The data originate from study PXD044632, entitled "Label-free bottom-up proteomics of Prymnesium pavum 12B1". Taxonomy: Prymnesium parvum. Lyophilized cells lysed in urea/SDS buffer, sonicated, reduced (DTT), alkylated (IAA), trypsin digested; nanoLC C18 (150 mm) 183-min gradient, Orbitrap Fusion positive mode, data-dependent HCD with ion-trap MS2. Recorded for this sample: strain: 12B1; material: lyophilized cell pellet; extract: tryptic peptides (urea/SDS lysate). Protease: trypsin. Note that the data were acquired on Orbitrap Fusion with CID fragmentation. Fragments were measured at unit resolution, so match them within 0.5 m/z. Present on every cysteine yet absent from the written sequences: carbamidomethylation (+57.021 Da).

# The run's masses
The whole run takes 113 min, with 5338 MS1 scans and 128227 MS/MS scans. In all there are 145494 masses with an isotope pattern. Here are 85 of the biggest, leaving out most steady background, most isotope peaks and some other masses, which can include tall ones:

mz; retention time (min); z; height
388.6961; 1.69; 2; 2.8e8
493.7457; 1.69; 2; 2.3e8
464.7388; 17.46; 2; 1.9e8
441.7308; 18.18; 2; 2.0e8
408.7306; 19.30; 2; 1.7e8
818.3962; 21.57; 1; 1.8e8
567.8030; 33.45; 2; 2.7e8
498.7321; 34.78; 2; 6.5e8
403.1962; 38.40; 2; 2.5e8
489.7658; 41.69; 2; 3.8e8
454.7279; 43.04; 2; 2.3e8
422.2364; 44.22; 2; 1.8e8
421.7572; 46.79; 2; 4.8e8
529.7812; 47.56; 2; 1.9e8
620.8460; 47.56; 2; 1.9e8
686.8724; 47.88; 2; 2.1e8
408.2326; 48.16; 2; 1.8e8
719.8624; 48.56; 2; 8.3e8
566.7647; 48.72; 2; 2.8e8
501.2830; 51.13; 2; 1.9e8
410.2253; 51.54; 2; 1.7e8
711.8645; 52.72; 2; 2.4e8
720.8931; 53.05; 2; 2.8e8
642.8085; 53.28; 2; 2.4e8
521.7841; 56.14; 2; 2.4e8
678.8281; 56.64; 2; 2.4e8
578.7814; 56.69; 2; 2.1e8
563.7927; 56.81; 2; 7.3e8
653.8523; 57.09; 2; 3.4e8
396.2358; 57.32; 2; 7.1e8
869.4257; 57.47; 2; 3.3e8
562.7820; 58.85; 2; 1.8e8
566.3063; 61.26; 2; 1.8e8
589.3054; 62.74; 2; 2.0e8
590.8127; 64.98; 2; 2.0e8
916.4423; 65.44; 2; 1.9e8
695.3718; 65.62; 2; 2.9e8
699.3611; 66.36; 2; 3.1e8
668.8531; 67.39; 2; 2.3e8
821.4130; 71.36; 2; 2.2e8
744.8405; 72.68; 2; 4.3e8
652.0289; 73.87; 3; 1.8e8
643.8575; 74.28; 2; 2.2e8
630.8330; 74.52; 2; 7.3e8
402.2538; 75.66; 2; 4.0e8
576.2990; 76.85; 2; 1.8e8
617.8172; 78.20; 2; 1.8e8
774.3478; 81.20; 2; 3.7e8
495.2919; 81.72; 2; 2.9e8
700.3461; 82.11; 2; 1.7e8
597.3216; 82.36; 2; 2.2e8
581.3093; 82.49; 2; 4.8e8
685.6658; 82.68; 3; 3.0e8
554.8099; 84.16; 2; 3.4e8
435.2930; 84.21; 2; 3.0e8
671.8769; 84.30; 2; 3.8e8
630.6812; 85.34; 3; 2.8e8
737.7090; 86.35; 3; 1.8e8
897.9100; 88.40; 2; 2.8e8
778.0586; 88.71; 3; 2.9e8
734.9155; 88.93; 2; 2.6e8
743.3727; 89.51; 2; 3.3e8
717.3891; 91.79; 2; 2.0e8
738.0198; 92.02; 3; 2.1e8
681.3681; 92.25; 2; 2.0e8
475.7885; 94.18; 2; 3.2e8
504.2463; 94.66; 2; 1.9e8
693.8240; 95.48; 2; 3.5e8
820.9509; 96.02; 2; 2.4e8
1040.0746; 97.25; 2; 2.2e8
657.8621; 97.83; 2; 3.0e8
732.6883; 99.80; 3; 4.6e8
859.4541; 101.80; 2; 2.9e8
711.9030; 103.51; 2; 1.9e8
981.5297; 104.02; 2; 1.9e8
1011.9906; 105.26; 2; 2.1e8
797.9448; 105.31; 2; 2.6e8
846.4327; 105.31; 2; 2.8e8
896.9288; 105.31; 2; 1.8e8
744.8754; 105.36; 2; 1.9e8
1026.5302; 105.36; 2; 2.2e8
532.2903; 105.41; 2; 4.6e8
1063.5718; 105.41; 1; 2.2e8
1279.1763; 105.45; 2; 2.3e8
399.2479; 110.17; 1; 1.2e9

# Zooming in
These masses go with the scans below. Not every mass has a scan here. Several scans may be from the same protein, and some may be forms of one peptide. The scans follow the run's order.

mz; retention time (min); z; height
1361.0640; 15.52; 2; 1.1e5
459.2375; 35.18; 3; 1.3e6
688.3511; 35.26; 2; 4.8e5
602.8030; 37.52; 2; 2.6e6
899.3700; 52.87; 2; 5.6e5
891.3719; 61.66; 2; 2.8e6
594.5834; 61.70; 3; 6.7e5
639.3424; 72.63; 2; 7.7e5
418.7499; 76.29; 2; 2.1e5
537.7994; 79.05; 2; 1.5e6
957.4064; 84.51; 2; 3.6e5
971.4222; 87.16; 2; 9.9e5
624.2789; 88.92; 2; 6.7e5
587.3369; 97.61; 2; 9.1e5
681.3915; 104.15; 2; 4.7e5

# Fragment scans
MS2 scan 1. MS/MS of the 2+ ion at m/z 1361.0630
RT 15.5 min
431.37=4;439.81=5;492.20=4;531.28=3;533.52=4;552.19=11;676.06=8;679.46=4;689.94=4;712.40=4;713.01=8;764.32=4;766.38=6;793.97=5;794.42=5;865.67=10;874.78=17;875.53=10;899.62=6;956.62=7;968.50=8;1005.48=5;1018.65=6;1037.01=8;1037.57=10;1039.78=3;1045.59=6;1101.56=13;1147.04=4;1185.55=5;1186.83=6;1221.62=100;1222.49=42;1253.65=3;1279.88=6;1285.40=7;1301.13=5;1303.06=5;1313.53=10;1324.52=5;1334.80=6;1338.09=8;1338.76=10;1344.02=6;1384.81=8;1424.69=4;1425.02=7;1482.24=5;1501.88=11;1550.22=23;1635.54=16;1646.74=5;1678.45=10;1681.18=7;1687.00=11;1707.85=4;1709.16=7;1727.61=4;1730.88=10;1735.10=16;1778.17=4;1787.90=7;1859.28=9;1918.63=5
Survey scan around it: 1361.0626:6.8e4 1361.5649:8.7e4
Ions assigned: nothing assigned
Top candidate: no confident match

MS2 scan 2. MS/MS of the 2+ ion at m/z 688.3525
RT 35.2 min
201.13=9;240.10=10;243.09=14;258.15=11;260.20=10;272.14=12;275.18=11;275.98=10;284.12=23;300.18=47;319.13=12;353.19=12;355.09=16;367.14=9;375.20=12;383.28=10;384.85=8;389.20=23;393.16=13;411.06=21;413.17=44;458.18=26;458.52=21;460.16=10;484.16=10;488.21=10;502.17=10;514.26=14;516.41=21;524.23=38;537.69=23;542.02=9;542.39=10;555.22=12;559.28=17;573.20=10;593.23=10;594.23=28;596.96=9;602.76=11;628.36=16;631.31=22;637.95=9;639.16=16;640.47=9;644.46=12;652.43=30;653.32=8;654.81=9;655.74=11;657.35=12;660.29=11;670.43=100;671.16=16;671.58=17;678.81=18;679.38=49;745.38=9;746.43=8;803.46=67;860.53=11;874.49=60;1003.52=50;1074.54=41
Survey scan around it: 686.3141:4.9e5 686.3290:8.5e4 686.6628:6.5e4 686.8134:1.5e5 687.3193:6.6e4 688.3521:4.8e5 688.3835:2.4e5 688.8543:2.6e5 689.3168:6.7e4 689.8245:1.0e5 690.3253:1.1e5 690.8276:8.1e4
Ions assigned: 275.18 y2 +KK, 516.41 y4 +IQ, 631.31 y5 +D, 746.43 y6 +D, 803.46 y7 +G, 874.49 y8 +A, 1003.52 y9 +E, 1074.54 y10 +A, 637.95 y12(2+) +SI, 502.17 b5, 745.38 b8 +AGD, 258.15 y2-NH3, 284.12 b3-H2O, 484.16 b5-H2O, 555.22 b6-H2O, 679.38 prec-H2O(2+)
Top candidate: TSIAEAGDDIQKK
Match confidence: secure, 99%
Not ruled out: none close
From: Protein C10 (AB1Y20_002294, A0AB34J848)

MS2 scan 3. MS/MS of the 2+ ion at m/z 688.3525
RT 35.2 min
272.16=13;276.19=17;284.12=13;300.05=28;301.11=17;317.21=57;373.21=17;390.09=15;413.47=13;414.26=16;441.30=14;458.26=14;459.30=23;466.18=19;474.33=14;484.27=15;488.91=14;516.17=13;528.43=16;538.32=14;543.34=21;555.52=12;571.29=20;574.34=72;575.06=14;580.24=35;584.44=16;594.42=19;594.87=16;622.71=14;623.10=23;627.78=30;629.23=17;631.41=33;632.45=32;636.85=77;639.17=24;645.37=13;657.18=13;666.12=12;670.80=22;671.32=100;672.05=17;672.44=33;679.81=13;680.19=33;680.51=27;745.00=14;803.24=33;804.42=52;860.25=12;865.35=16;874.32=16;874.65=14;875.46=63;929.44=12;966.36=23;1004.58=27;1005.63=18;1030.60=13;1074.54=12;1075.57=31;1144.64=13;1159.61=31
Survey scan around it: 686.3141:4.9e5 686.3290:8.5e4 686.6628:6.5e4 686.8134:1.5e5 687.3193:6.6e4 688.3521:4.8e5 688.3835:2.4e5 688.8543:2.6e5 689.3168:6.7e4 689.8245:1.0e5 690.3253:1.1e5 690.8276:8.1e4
The same precursor as scan 2 and at about the same time. Recurring here: scan 2's y4, y5, y7, y8 and y10.
Ions assigned: 516.17 y4, 631.41 y5 +D, 803.24 y7 +GD, 874.32 y8 +A, 1074.54 y10 +AE, 594.42 y11(2+) +I, 373.21 b4, 860.25 b9, 284.12 b3-H2O, 484.27 b5-H2O, 474.33 a5, 680.19 prec-NH3(2+)
Top candidate: TSIAEAGDDIQKK
Match confidence: probable, 90%
Not ruled out: none close
From: Protein C10 (AB1Y20_002294, A0AB34J848)

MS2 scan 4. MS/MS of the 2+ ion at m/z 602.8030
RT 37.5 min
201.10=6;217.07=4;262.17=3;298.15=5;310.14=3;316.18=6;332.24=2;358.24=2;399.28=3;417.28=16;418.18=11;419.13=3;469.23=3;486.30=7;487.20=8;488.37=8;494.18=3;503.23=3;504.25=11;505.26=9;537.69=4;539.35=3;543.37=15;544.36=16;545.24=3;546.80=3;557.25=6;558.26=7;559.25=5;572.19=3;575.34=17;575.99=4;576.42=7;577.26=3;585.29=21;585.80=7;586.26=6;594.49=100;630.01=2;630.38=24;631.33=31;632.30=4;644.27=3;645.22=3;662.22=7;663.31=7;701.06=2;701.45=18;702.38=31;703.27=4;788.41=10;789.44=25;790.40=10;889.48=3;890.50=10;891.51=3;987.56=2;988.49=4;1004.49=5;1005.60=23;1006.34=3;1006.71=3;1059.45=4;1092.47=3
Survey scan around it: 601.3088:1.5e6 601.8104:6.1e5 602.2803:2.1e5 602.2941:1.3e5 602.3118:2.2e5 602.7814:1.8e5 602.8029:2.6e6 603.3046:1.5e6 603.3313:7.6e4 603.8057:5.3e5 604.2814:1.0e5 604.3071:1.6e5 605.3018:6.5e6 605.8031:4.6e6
Ions assigned: 543.37 y5, 630.38 y6 +S, 701.45 y7 +A, 788.41 y8 +S, 889.48 y9 +T, 1004.49 y10 +D, 316.18 b3 +LSD, 417.28 b4 +T, 504.25 b5 +S, 575.34 b6 +A, 298.15 b3-H2O, 399.28 b4-H2O, 486.30 b5-H2O, 557.25 b6-H2O, 644.27 b7-H2O
Top candidate: LSDTSASPDLAK
Match confidence: secure, 99%
Not ruled out: none close
From: Uncharacterized protein (AB1Y20_002388, A0AB34J8X6)

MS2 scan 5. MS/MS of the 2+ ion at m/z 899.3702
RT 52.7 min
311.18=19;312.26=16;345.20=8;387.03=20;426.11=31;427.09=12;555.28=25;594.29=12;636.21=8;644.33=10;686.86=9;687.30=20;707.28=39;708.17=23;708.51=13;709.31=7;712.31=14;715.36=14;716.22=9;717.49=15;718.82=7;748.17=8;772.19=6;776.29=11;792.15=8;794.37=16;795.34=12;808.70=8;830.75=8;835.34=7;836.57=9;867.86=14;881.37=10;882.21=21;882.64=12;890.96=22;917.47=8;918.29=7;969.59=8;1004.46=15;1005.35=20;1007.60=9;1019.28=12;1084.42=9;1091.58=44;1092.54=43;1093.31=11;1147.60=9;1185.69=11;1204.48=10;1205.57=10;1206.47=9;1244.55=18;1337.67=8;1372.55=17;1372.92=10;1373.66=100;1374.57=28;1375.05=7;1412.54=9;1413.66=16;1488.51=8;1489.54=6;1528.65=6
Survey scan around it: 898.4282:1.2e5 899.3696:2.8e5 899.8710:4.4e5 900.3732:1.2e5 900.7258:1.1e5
Ions assigned: 555.28 y5, 715.36 y6 +C, 917.47 y8 +SD, 1004.46 y9 +S, 1091.58 y10 +S, 1204.48 y11 +L, 1372.55 y13 +PA, 687.30 y13(2+), 311.18 b2 +M(ox)Y, 426.11 b3 +D, 594.29 b5 +PA, 707.28 b6 +L, 794.37 b7 +S, 881.37 b8 +S, 776.29 b7-H2O, 427.09 b3 M+1, 708.17 b6 M+1, 716.22 y6 M+1
Top candidate: M(ox)YDPALSSSDCPAPDR
Match confidence: secure, 99%
Not ruled out: none close
From: Uncharacterized protein (AB1Y20_002388, A0AB34J8X6)

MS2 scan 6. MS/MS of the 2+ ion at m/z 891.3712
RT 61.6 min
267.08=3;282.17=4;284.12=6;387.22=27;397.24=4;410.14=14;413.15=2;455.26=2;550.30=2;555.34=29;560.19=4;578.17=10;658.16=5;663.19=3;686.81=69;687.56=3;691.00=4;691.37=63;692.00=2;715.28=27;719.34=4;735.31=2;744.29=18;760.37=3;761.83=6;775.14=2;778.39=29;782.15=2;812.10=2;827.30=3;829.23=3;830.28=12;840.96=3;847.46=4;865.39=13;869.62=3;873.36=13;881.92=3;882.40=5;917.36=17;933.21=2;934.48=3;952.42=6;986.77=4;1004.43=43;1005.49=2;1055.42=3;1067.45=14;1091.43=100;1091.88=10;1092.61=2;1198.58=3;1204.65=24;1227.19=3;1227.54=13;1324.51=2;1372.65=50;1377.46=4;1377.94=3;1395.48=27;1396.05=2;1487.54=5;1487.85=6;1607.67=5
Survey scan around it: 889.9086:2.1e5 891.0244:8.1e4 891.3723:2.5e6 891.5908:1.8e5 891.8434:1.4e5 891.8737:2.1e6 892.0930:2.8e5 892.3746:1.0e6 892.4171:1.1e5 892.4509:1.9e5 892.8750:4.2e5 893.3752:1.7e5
Relative to scan 5, this peptide measures about 16.00 Da lighter. Recurring here: scan 5's y5, y6, y8, y9, y10, y11, y13 and y13(2+). Moved by the same mass: that scan's b3 to 410.14, b5 to 578.17, b6 to 691.37, b7 to 778.39, b8 to 865.39.
Ions assigned: 387.22 y3 +PDR, 555.34 y5 +PA, 715.28 y6 +C, 830.28 y7 +D, 917.36 y8 +S, 1004.43 y9 +S, 1091.43 y10 +S, 1204.65 y11 +L, 1372.65 y13 +PA, 686.81 y13(2+), 1487.54 y14 +D, 744.29 y14(2+), 410.14 b3 +MYD, 578.17 b5 +PA, 691.37 b6 +L, 778.39 b7 +S, 865.39 b8 +S, 952.42 b9 +S, 1067.45 b10 +D, 1227.54 b11 +C, 1324.51 b12 +P, 1395.48 b13 +A, 1607.67 b15 +PD, 560.19 b5-H2O, 760.37 b7-H2O, 847.46 b8-H2O, 934.48 b9-H2O, 267.08 a2, 550.30 a5, 882.40 prec-H2O(2+), 1005.49 y9 M+1
Top candidate: MYDPALSSSDCPAPDR
Match confidence: secure, 99%
Not ruled out: none close
From: Uncharacterized protein (AB1Y20_002388, A0AB34J8X6)

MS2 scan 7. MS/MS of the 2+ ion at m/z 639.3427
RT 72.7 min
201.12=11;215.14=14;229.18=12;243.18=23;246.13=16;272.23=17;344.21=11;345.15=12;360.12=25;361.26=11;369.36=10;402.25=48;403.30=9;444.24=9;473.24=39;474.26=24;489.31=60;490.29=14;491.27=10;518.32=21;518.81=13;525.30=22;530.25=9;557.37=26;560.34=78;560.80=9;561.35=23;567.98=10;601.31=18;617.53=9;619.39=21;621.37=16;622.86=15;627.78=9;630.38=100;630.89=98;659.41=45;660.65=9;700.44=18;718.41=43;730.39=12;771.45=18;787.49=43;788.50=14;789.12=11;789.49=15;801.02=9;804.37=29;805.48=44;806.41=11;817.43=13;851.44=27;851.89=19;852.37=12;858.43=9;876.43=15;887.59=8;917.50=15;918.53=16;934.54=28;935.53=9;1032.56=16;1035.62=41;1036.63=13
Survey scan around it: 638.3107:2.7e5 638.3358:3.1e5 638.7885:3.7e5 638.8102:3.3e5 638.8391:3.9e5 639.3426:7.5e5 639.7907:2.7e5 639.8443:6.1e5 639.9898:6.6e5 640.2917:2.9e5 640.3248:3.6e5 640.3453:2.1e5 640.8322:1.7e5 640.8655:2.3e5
Ions assigned: 246.13 y2 +AR, 345.15 y3 +V, 402.25 y4 +G, 489.31 y5 +S, 560.34 y6 +A, 659.41 y7 +V, 730.39 y8 +A, 787.49 y9 +G, 934.54 y10 +F, 1035.62 y11 +T, 518.32 y11(2+), 243.18 b2 +LE, 344.21 b3 +T, 491.27 b4 +F, 619.39 b6 +GA, 718.41 b7 +V, 789.49 b8 +A, 876.43 b9 +S, 1032.56 b11 +GV, 229.18 y2-NH3, 917.50 y10-NH3, 473.24 b4-H2O, 530.25 b5-H2O, 601.31 b6-H2O, 700.44 b7-H2O, 771.45 b8-H2O, 858.43 b9-H2O, 215.14 a2, 630.38 prec-H2O(2+), 403.30 y4 M+1, 490.29 y5 M+1, 788.50 y9 M+1, 935.53 y10 M+1, 1036.63 y11 M+1
Top candidate: LETFGAVASGVAR
Match confidence: secure, 99%
Not ruled out: none close
From: Dynamin GTPase (AB1Y20_020098, A0AB34JTP5)

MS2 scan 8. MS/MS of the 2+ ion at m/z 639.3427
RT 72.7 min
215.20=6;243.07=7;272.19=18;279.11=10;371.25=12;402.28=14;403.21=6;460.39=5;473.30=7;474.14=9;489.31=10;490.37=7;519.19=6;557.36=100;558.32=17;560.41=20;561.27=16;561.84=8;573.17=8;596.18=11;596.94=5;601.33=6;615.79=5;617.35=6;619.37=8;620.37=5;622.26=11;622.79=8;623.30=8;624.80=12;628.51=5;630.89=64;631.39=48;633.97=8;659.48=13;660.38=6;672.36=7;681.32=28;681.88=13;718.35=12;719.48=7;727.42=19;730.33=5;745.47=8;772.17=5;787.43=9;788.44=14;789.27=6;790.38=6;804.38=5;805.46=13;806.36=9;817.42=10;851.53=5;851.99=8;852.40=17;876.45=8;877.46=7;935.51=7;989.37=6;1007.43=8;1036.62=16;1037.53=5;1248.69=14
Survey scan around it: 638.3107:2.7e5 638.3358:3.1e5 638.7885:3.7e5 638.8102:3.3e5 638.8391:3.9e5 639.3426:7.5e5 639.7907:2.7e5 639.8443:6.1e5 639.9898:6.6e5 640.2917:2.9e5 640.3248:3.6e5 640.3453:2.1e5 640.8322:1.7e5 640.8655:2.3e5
The same precursor as scan 7 and at about the same time. Shared peaks include that scan's b7, b9, y4, y5, y6, y7, y8 and y9.
Ions assigned: 402.28 y4, 489.31 y5 +S, 560.41 y6 +A, 659.48 y7 +V, 730.33 y8 +A, 787.43 y9 +G, 243.07 b2 +LE, 619.37 b6, 718.35 b7 +V, 876.45 b9 +AS, 473.30 b4-H2O, 601.33 b6-H2O, 215.20 a2, 660.38 y7 M+1, 719.48 b7 M+1
Top candidate: LETFGAVASGVAR
Match confidence: secure, 99%
Not ruled out: none close
From: Dynamin GTPase (AB1Y20_020098, A0AB34JTP5)

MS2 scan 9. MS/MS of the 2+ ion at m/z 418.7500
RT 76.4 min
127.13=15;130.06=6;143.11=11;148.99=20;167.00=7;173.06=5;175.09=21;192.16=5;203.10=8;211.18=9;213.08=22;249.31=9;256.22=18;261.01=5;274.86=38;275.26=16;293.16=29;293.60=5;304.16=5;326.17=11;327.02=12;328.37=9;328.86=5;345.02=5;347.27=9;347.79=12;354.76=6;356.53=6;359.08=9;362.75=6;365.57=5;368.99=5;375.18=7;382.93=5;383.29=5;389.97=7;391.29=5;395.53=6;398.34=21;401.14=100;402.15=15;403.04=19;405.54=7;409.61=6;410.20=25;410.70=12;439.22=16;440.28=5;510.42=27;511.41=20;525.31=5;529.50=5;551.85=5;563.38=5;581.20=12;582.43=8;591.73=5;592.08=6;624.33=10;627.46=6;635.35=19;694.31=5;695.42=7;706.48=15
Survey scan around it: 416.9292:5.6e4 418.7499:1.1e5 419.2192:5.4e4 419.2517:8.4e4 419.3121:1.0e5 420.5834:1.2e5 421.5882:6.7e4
Ions assigned: 213.08 y2 +GH, 326.17 y3 +L, 439.22 y4 +I, 510.42 y5 +A, 581.20 y6 +A, 694.31 y7 +L, 347.79 y7(2+), 143.11 b2 +AA, 256.22 b3 +L, 327.02 b4 +A, 398.34 b5 +A, 624.33 b7 +IL, 440.28 y4 M+1
Top candidate: AALAAILGH
Match confidence: secure, 99%
Not ruled out: none close
From: Ubiquitinyl hydrolase 1 (AB1Y20_019785, A0AB34JVF4)

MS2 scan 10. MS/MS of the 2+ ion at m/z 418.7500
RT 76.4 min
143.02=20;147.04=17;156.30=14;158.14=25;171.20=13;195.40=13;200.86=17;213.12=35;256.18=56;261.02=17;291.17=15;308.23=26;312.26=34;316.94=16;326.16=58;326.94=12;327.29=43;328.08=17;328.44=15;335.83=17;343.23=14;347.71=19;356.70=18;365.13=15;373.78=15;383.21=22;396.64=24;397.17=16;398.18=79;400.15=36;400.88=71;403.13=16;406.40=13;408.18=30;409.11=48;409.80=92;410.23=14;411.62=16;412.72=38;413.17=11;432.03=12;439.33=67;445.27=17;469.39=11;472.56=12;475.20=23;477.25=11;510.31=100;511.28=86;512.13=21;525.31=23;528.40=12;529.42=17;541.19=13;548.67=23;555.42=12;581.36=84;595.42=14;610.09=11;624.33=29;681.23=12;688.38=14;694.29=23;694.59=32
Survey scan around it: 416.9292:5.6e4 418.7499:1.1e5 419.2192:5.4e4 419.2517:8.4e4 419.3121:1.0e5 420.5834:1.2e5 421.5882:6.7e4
Same precursor as scan 9 and at about the same time. Shared peaks include scan 9's b5, b7, y2, y3, y4, y5, y6 and y7.
Ions assigned: 213.12 y2 +GH, 326.16 y3 +L, 439.33 y4 +I, 510.31 y5 +A, 581.36 y6 +A, 694.59 y7 +L, 143.02 b2 +AA, 256.18 b3 +L, 398.18 b5 +AA, 624.33 b7 +IL, 308.23 y3-H2O, 409.80 prec-H2O(2+)
Top candidate: AALAAILGH
Match confidence: secure, 99%
Not ruled out: none close
From: Ubiquitinyl hydrolase 1 (AB1Y20_019785, A0AB34JVF4)

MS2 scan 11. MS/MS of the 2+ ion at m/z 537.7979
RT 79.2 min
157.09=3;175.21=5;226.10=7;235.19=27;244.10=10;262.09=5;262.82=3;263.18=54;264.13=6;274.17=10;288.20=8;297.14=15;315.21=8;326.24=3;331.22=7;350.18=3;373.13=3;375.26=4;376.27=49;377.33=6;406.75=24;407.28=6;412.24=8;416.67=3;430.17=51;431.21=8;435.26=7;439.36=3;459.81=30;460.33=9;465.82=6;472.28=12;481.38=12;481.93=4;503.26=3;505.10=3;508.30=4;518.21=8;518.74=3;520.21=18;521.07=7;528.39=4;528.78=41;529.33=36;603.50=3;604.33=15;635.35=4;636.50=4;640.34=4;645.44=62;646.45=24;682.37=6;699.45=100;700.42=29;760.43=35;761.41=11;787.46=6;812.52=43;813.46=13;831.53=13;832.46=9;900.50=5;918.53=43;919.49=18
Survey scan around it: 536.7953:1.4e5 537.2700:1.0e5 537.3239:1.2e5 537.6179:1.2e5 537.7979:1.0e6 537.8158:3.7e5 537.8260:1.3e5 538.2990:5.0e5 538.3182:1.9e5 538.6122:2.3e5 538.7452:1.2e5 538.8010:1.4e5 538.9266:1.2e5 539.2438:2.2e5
Ions assigned: 175.21 y1 +R, 288.20 y2 +L, 435.26 y3 +F, 645.44 y5 +PI, 760.43 y6 +D, 831.53 y7 +A, 918.53 y8 +S, 459.81 y8(2+), 244.10 b3 +GVS, 315.21 b4 +A, 430.17 b5 +D, 640.34 b7 +PI, 787.46 b8 +F, 226.10 b3-H2O, 297.14 b4-H2O, 412.24 b5-H2O, 528.78 prec-H2O(2+), 431.21 b5 M+1, 646.45 y5 M+1, 761.41 y6 M+1, 919.49 y8 M+1
Top candidate: GVSADPIFLR
Match confidence: secure, 99%
Not ruled out: none close
From: Dynamin GTPase (AB1Y20_020098, A0AB34JTP5)

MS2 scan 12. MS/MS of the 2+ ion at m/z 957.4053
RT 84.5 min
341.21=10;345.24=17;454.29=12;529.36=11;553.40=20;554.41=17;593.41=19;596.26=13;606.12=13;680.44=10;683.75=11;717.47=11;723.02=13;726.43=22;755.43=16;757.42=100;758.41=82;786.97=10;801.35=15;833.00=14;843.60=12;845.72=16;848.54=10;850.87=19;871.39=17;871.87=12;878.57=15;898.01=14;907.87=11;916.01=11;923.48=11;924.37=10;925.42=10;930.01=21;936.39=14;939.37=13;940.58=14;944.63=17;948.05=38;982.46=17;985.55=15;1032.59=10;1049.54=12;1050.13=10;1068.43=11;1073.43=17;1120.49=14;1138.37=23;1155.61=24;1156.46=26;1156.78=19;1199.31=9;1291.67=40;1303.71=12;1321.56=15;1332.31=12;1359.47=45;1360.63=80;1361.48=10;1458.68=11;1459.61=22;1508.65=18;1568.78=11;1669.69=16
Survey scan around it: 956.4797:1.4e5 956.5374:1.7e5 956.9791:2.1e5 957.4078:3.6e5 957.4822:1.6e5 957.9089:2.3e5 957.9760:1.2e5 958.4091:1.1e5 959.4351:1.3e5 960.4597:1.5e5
Ions assigned: 593.41 y4, 680.44 y5 +S, 843.60 y6 +Y, 1291.67 y10, 726.43 y11(2+) +C, 1508.65 y12 +G, 1321.56 b12, 606.12 b6-NH3, 948.05 prec-H2O(2+)
Top candidate: GYANGCPYTSYSPYWK
Match confidence: probable, 90%
Not ruled out: none close
From: Uncharacterized protein (AB1Y20_002388, A0AB34J8X6)

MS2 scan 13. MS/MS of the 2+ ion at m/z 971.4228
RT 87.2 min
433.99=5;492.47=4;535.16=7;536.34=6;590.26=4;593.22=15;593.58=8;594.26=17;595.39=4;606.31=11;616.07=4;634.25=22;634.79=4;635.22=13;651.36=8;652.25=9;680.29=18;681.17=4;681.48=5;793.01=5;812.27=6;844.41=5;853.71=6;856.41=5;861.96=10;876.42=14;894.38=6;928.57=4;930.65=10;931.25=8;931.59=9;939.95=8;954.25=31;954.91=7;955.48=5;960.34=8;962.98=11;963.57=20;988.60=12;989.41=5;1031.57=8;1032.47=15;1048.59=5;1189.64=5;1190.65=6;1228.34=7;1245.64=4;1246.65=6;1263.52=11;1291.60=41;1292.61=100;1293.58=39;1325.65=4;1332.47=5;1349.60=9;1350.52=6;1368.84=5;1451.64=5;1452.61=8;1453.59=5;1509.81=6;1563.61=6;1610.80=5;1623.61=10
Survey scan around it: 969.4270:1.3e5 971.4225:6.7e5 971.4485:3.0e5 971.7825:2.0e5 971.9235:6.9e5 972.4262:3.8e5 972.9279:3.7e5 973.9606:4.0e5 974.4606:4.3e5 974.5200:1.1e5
Ions assigned: 593.22 y4, 680.29 y5 +S, 930.65 y7 +SY, 1031.57 y8 +T, 1291.60 y10 +PY, 1451.64 y11 +C, 651.36 b6, 1349.60 b12, 634.25 b6-NH3, 894.38 b8-NH3, 1245.64 b11-NH3, 1332.47 b12-NH3, 681.17 y5 M+1, 1350.52 b12 M+1
Top candidate: GYVNGCPYTSYSPYWK
Match confidence: secure, 99%
Not ruled out: none close
From: Uncharacterized protein (AB1Y20_002388, A0AB34J8X6)

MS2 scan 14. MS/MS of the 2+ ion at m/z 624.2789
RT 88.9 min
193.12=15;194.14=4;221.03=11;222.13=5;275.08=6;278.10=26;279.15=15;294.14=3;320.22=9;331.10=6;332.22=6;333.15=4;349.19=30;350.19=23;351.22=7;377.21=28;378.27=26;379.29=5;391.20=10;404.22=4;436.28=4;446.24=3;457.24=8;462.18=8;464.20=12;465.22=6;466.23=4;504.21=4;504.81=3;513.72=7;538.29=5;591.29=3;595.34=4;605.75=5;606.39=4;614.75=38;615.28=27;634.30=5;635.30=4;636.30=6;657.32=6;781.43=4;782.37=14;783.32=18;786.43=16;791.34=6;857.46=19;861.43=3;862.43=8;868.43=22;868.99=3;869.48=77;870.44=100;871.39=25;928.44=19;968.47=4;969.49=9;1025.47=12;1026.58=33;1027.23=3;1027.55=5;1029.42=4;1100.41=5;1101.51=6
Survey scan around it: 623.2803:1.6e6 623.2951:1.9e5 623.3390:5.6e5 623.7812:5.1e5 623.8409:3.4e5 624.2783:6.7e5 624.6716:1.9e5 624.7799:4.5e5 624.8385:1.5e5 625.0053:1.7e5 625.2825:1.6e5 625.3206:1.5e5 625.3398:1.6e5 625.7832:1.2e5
Ions assigned: 294.14 y2 +FK, 457.24 y3 +Y, 657.32 y5 +EA, 786.43 y6 +E, 857.46 y7 +A, 928.44 y8 +A, 538.29 y9(2+) +F, 320.22 b3 +DGF, 391.20 b4 +A, 462.18 b5 +A, 591.29 b6 +E, 791.34 b8 +EA, 1101.51 b10 +YF, 615.28 prec-H2O(2+)
Top candidate: DGFAAEEAYFK
Match confidence: probable, 90%
Not ruled out: none close
From: Dynamin GTPase (AB1Y20_020098, A0AB34JTP5)

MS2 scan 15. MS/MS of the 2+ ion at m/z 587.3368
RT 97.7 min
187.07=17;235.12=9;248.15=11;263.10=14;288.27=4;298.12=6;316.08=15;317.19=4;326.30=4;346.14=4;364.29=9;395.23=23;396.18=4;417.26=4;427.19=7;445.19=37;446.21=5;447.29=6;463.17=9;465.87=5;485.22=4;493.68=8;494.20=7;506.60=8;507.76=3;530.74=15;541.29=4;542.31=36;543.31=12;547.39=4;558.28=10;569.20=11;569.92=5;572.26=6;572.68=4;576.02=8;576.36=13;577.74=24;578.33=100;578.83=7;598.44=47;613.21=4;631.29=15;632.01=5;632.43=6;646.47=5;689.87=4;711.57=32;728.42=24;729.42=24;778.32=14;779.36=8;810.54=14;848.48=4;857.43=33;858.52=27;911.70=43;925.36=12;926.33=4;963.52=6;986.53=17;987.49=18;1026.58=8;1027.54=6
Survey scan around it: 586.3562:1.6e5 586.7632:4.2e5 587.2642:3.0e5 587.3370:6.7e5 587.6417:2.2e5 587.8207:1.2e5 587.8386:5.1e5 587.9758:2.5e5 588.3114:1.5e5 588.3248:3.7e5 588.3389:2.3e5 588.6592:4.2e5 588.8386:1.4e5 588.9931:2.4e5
Ions assigned: 598.44 y5, 711.57 y6 +I, 810.54 y7 +V, 911.70 y8 +T, 263.10 b2 +MM, 364.29 b3 +T, 463.17 b4 +V, 576.36 b5 +I, 346.14 b3-H2O, 445.19 b4-H2O, 558.28 b5-H2O, 235.12 a2, 578.33 prec-H2O(2+)
Top candidate: MMTVIPLLQK
Match confidence: secure, 99%
Not ruled out: none close
From: Protein C10 (AB1Y20_002294, A0AB34J848)

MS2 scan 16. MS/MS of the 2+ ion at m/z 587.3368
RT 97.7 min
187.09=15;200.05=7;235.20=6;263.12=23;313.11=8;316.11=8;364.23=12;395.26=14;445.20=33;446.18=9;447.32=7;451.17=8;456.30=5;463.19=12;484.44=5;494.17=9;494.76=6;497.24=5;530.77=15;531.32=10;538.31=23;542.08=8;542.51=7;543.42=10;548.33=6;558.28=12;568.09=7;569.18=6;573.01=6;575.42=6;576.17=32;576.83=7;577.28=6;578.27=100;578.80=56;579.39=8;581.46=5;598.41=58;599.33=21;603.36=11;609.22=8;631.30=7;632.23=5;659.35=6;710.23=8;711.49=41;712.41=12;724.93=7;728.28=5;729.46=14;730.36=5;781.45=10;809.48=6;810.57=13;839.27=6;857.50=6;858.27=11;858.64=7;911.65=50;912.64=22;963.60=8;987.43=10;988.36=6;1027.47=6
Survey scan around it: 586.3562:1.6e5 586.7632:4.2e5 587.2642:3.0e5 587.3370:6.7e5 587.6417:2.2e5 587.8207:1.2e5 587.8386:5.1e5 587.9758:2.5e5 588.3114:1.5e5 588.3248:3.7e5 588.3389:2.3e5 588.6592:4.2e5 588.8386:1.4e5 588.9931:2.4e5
Same precursor as scan 15 and at about the same time. The peaks in common include that scan's b2, b3, b4, b5, y5, y6, y7 and y8.
Ions assigned: 598.41 y5, 711.49 y6 +I, 810.57 y7 +V, 911.65 y8 +T, 456.30 y8(2+), 263.12 b2 +MM, 364.23 b3 +T, 463.19 b4 +V, 576.17 b5 +I, 1027.47 b9, 581.46 y5-NH3, 445.20 b4-H2O, 558.28 b5-H2O, 235.20 a2, 548.33 a5, 578.27 prec-H2O(2+), 446.18 b4-H2O M+1, 599.33 y5 M+1, 712.41 y6 M+1, 912.64 y8 M+1
Top candidate: MMTVIPLLQK
Match confidence: secure, 99%
Not ruled out: none close
From: Protein C10 (AB1Y20_002294, A0AB34J848)

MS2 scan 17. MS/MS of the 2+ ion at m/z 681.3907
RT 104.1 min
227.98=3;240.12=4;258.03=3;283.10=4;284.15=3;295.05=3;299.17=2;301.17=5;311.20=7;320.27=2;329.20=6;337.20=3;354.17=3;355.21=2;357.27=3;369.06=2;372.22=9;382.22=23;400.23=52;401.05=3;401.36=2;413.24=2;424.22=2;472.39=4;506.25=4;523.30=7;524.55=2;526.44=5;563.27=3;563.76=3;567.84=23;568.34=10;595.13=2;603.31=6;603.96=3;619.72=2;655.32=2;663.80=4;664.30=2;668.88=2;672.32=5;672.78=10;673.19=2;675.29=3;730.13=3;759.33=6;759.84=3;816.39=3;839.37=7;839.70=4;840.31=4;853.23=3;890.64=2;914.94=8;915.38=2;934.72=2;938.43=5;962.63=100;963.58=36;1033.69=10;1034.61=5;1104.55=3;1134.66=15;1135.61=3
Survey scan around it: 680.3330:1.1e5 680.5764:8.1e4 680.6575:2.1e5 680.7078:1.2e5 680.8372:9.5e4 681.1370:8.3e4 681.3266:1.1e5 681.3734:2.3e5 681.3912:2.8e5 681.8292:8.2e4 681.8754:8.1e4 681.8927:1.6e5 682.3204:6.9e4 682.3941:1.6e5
Ions assigned: 655.32 y5, 962.63 y8 +PPL, 1033.69 y9 +A, 1104.55 y10 +A, 258.03 b3 +GVT, 329.20 b4 +A, 400.23 b5 +A, 240.12 b3-H2O, 311.20 b4-H2O, 382.22 b5-H2O, 301.17 a4, 372.22 a5, 401.05 b5 M+1, 963.58 y8 M+1, 1034.61 y9 M+1
Top candidate: GVTAAPPLFFITK
Match confidence: probable, 90%
Not ruled out: none close
From: Nuclear pore protein (AB1Y20_005411, A0AB34J3A4)

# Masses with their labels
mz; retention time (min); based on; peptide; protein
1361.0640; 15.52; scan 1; unknown; -
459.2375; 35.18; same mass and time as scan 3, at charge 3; TSIAEAGDDIQKK; Protein C10 (A0AB34J848)
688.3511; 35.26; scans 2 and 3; TSIAEAGDDIQKK; Protein C10 (A0AB34J848)
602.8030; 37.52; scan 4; LSDTSASPDLAK; Uncharacterized protein (A0AB34J8X6)
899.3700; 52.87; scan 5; M(ox)YDPALSSSDCPAPDR; Uncharacterized protein (A0AB34J8X6)
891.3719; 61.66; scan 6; MYDPALSSSDCPAPDR; Uncharacterized protein (A0AB34J8X6)
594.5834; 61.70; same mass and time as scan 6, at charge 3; MYDPALSSSDCPAPDR; Uncharacterized protein (A0AB34J8X6)
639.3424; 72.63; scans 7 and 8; LETFGAVASGVAR; Dynamin GTPase (A0AB34JTP5)
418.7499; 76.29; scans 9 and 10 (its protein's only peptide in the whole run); AALAAILGH; Ubiquitinyl hydrolase 1 (A0AB34JVF4) (rests on one peptide)
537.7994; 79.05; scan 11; GVSADPIFLR; Dynamin GTPase (A0AB34JTP5)
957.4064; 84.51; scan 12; GYANGCPYTSYSPYWK; Uncharacterized protein (A0AB34J8X6)
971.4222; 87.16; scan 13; GYVNGCPYTSYSPYWK; Uncharacterized protein (A0AB34J8X6)
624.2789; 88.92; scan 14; DGFAAEEAYFK; Dynamin GTPase (A0AB34JTP5)
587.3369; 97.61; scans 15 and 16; MMTVIPLLQK; Protein C10 (A0AB34J848)
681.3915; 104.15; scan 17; GVTAAPPLFFITK; Nuclear pore protein (A0AB34J3A4)

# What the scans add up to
- Scans 2, 3, 15 and 16: 2 peptides of Protein C10 (AB1Y20_002294, A0AB34J848). These scans cover residues 34-56 of its 122 residues.
- Scans 4, 5, 6, 12 and 13: 4 peptides of Uncharacterized protein (AB1Y20_002388, A0AB34J8X6). These scans cover residues 231-246, 249-264, 1571-1582 and 1904-1919 of its 2386 residues.
- Scans 7, 8, 11 and 14: 3 peptides of Dynamin GTPase (AB1Y20_020098, A0AB34JTP5). These scans cover residues 79-91, 274-283 and 416-426 of its 769 residues.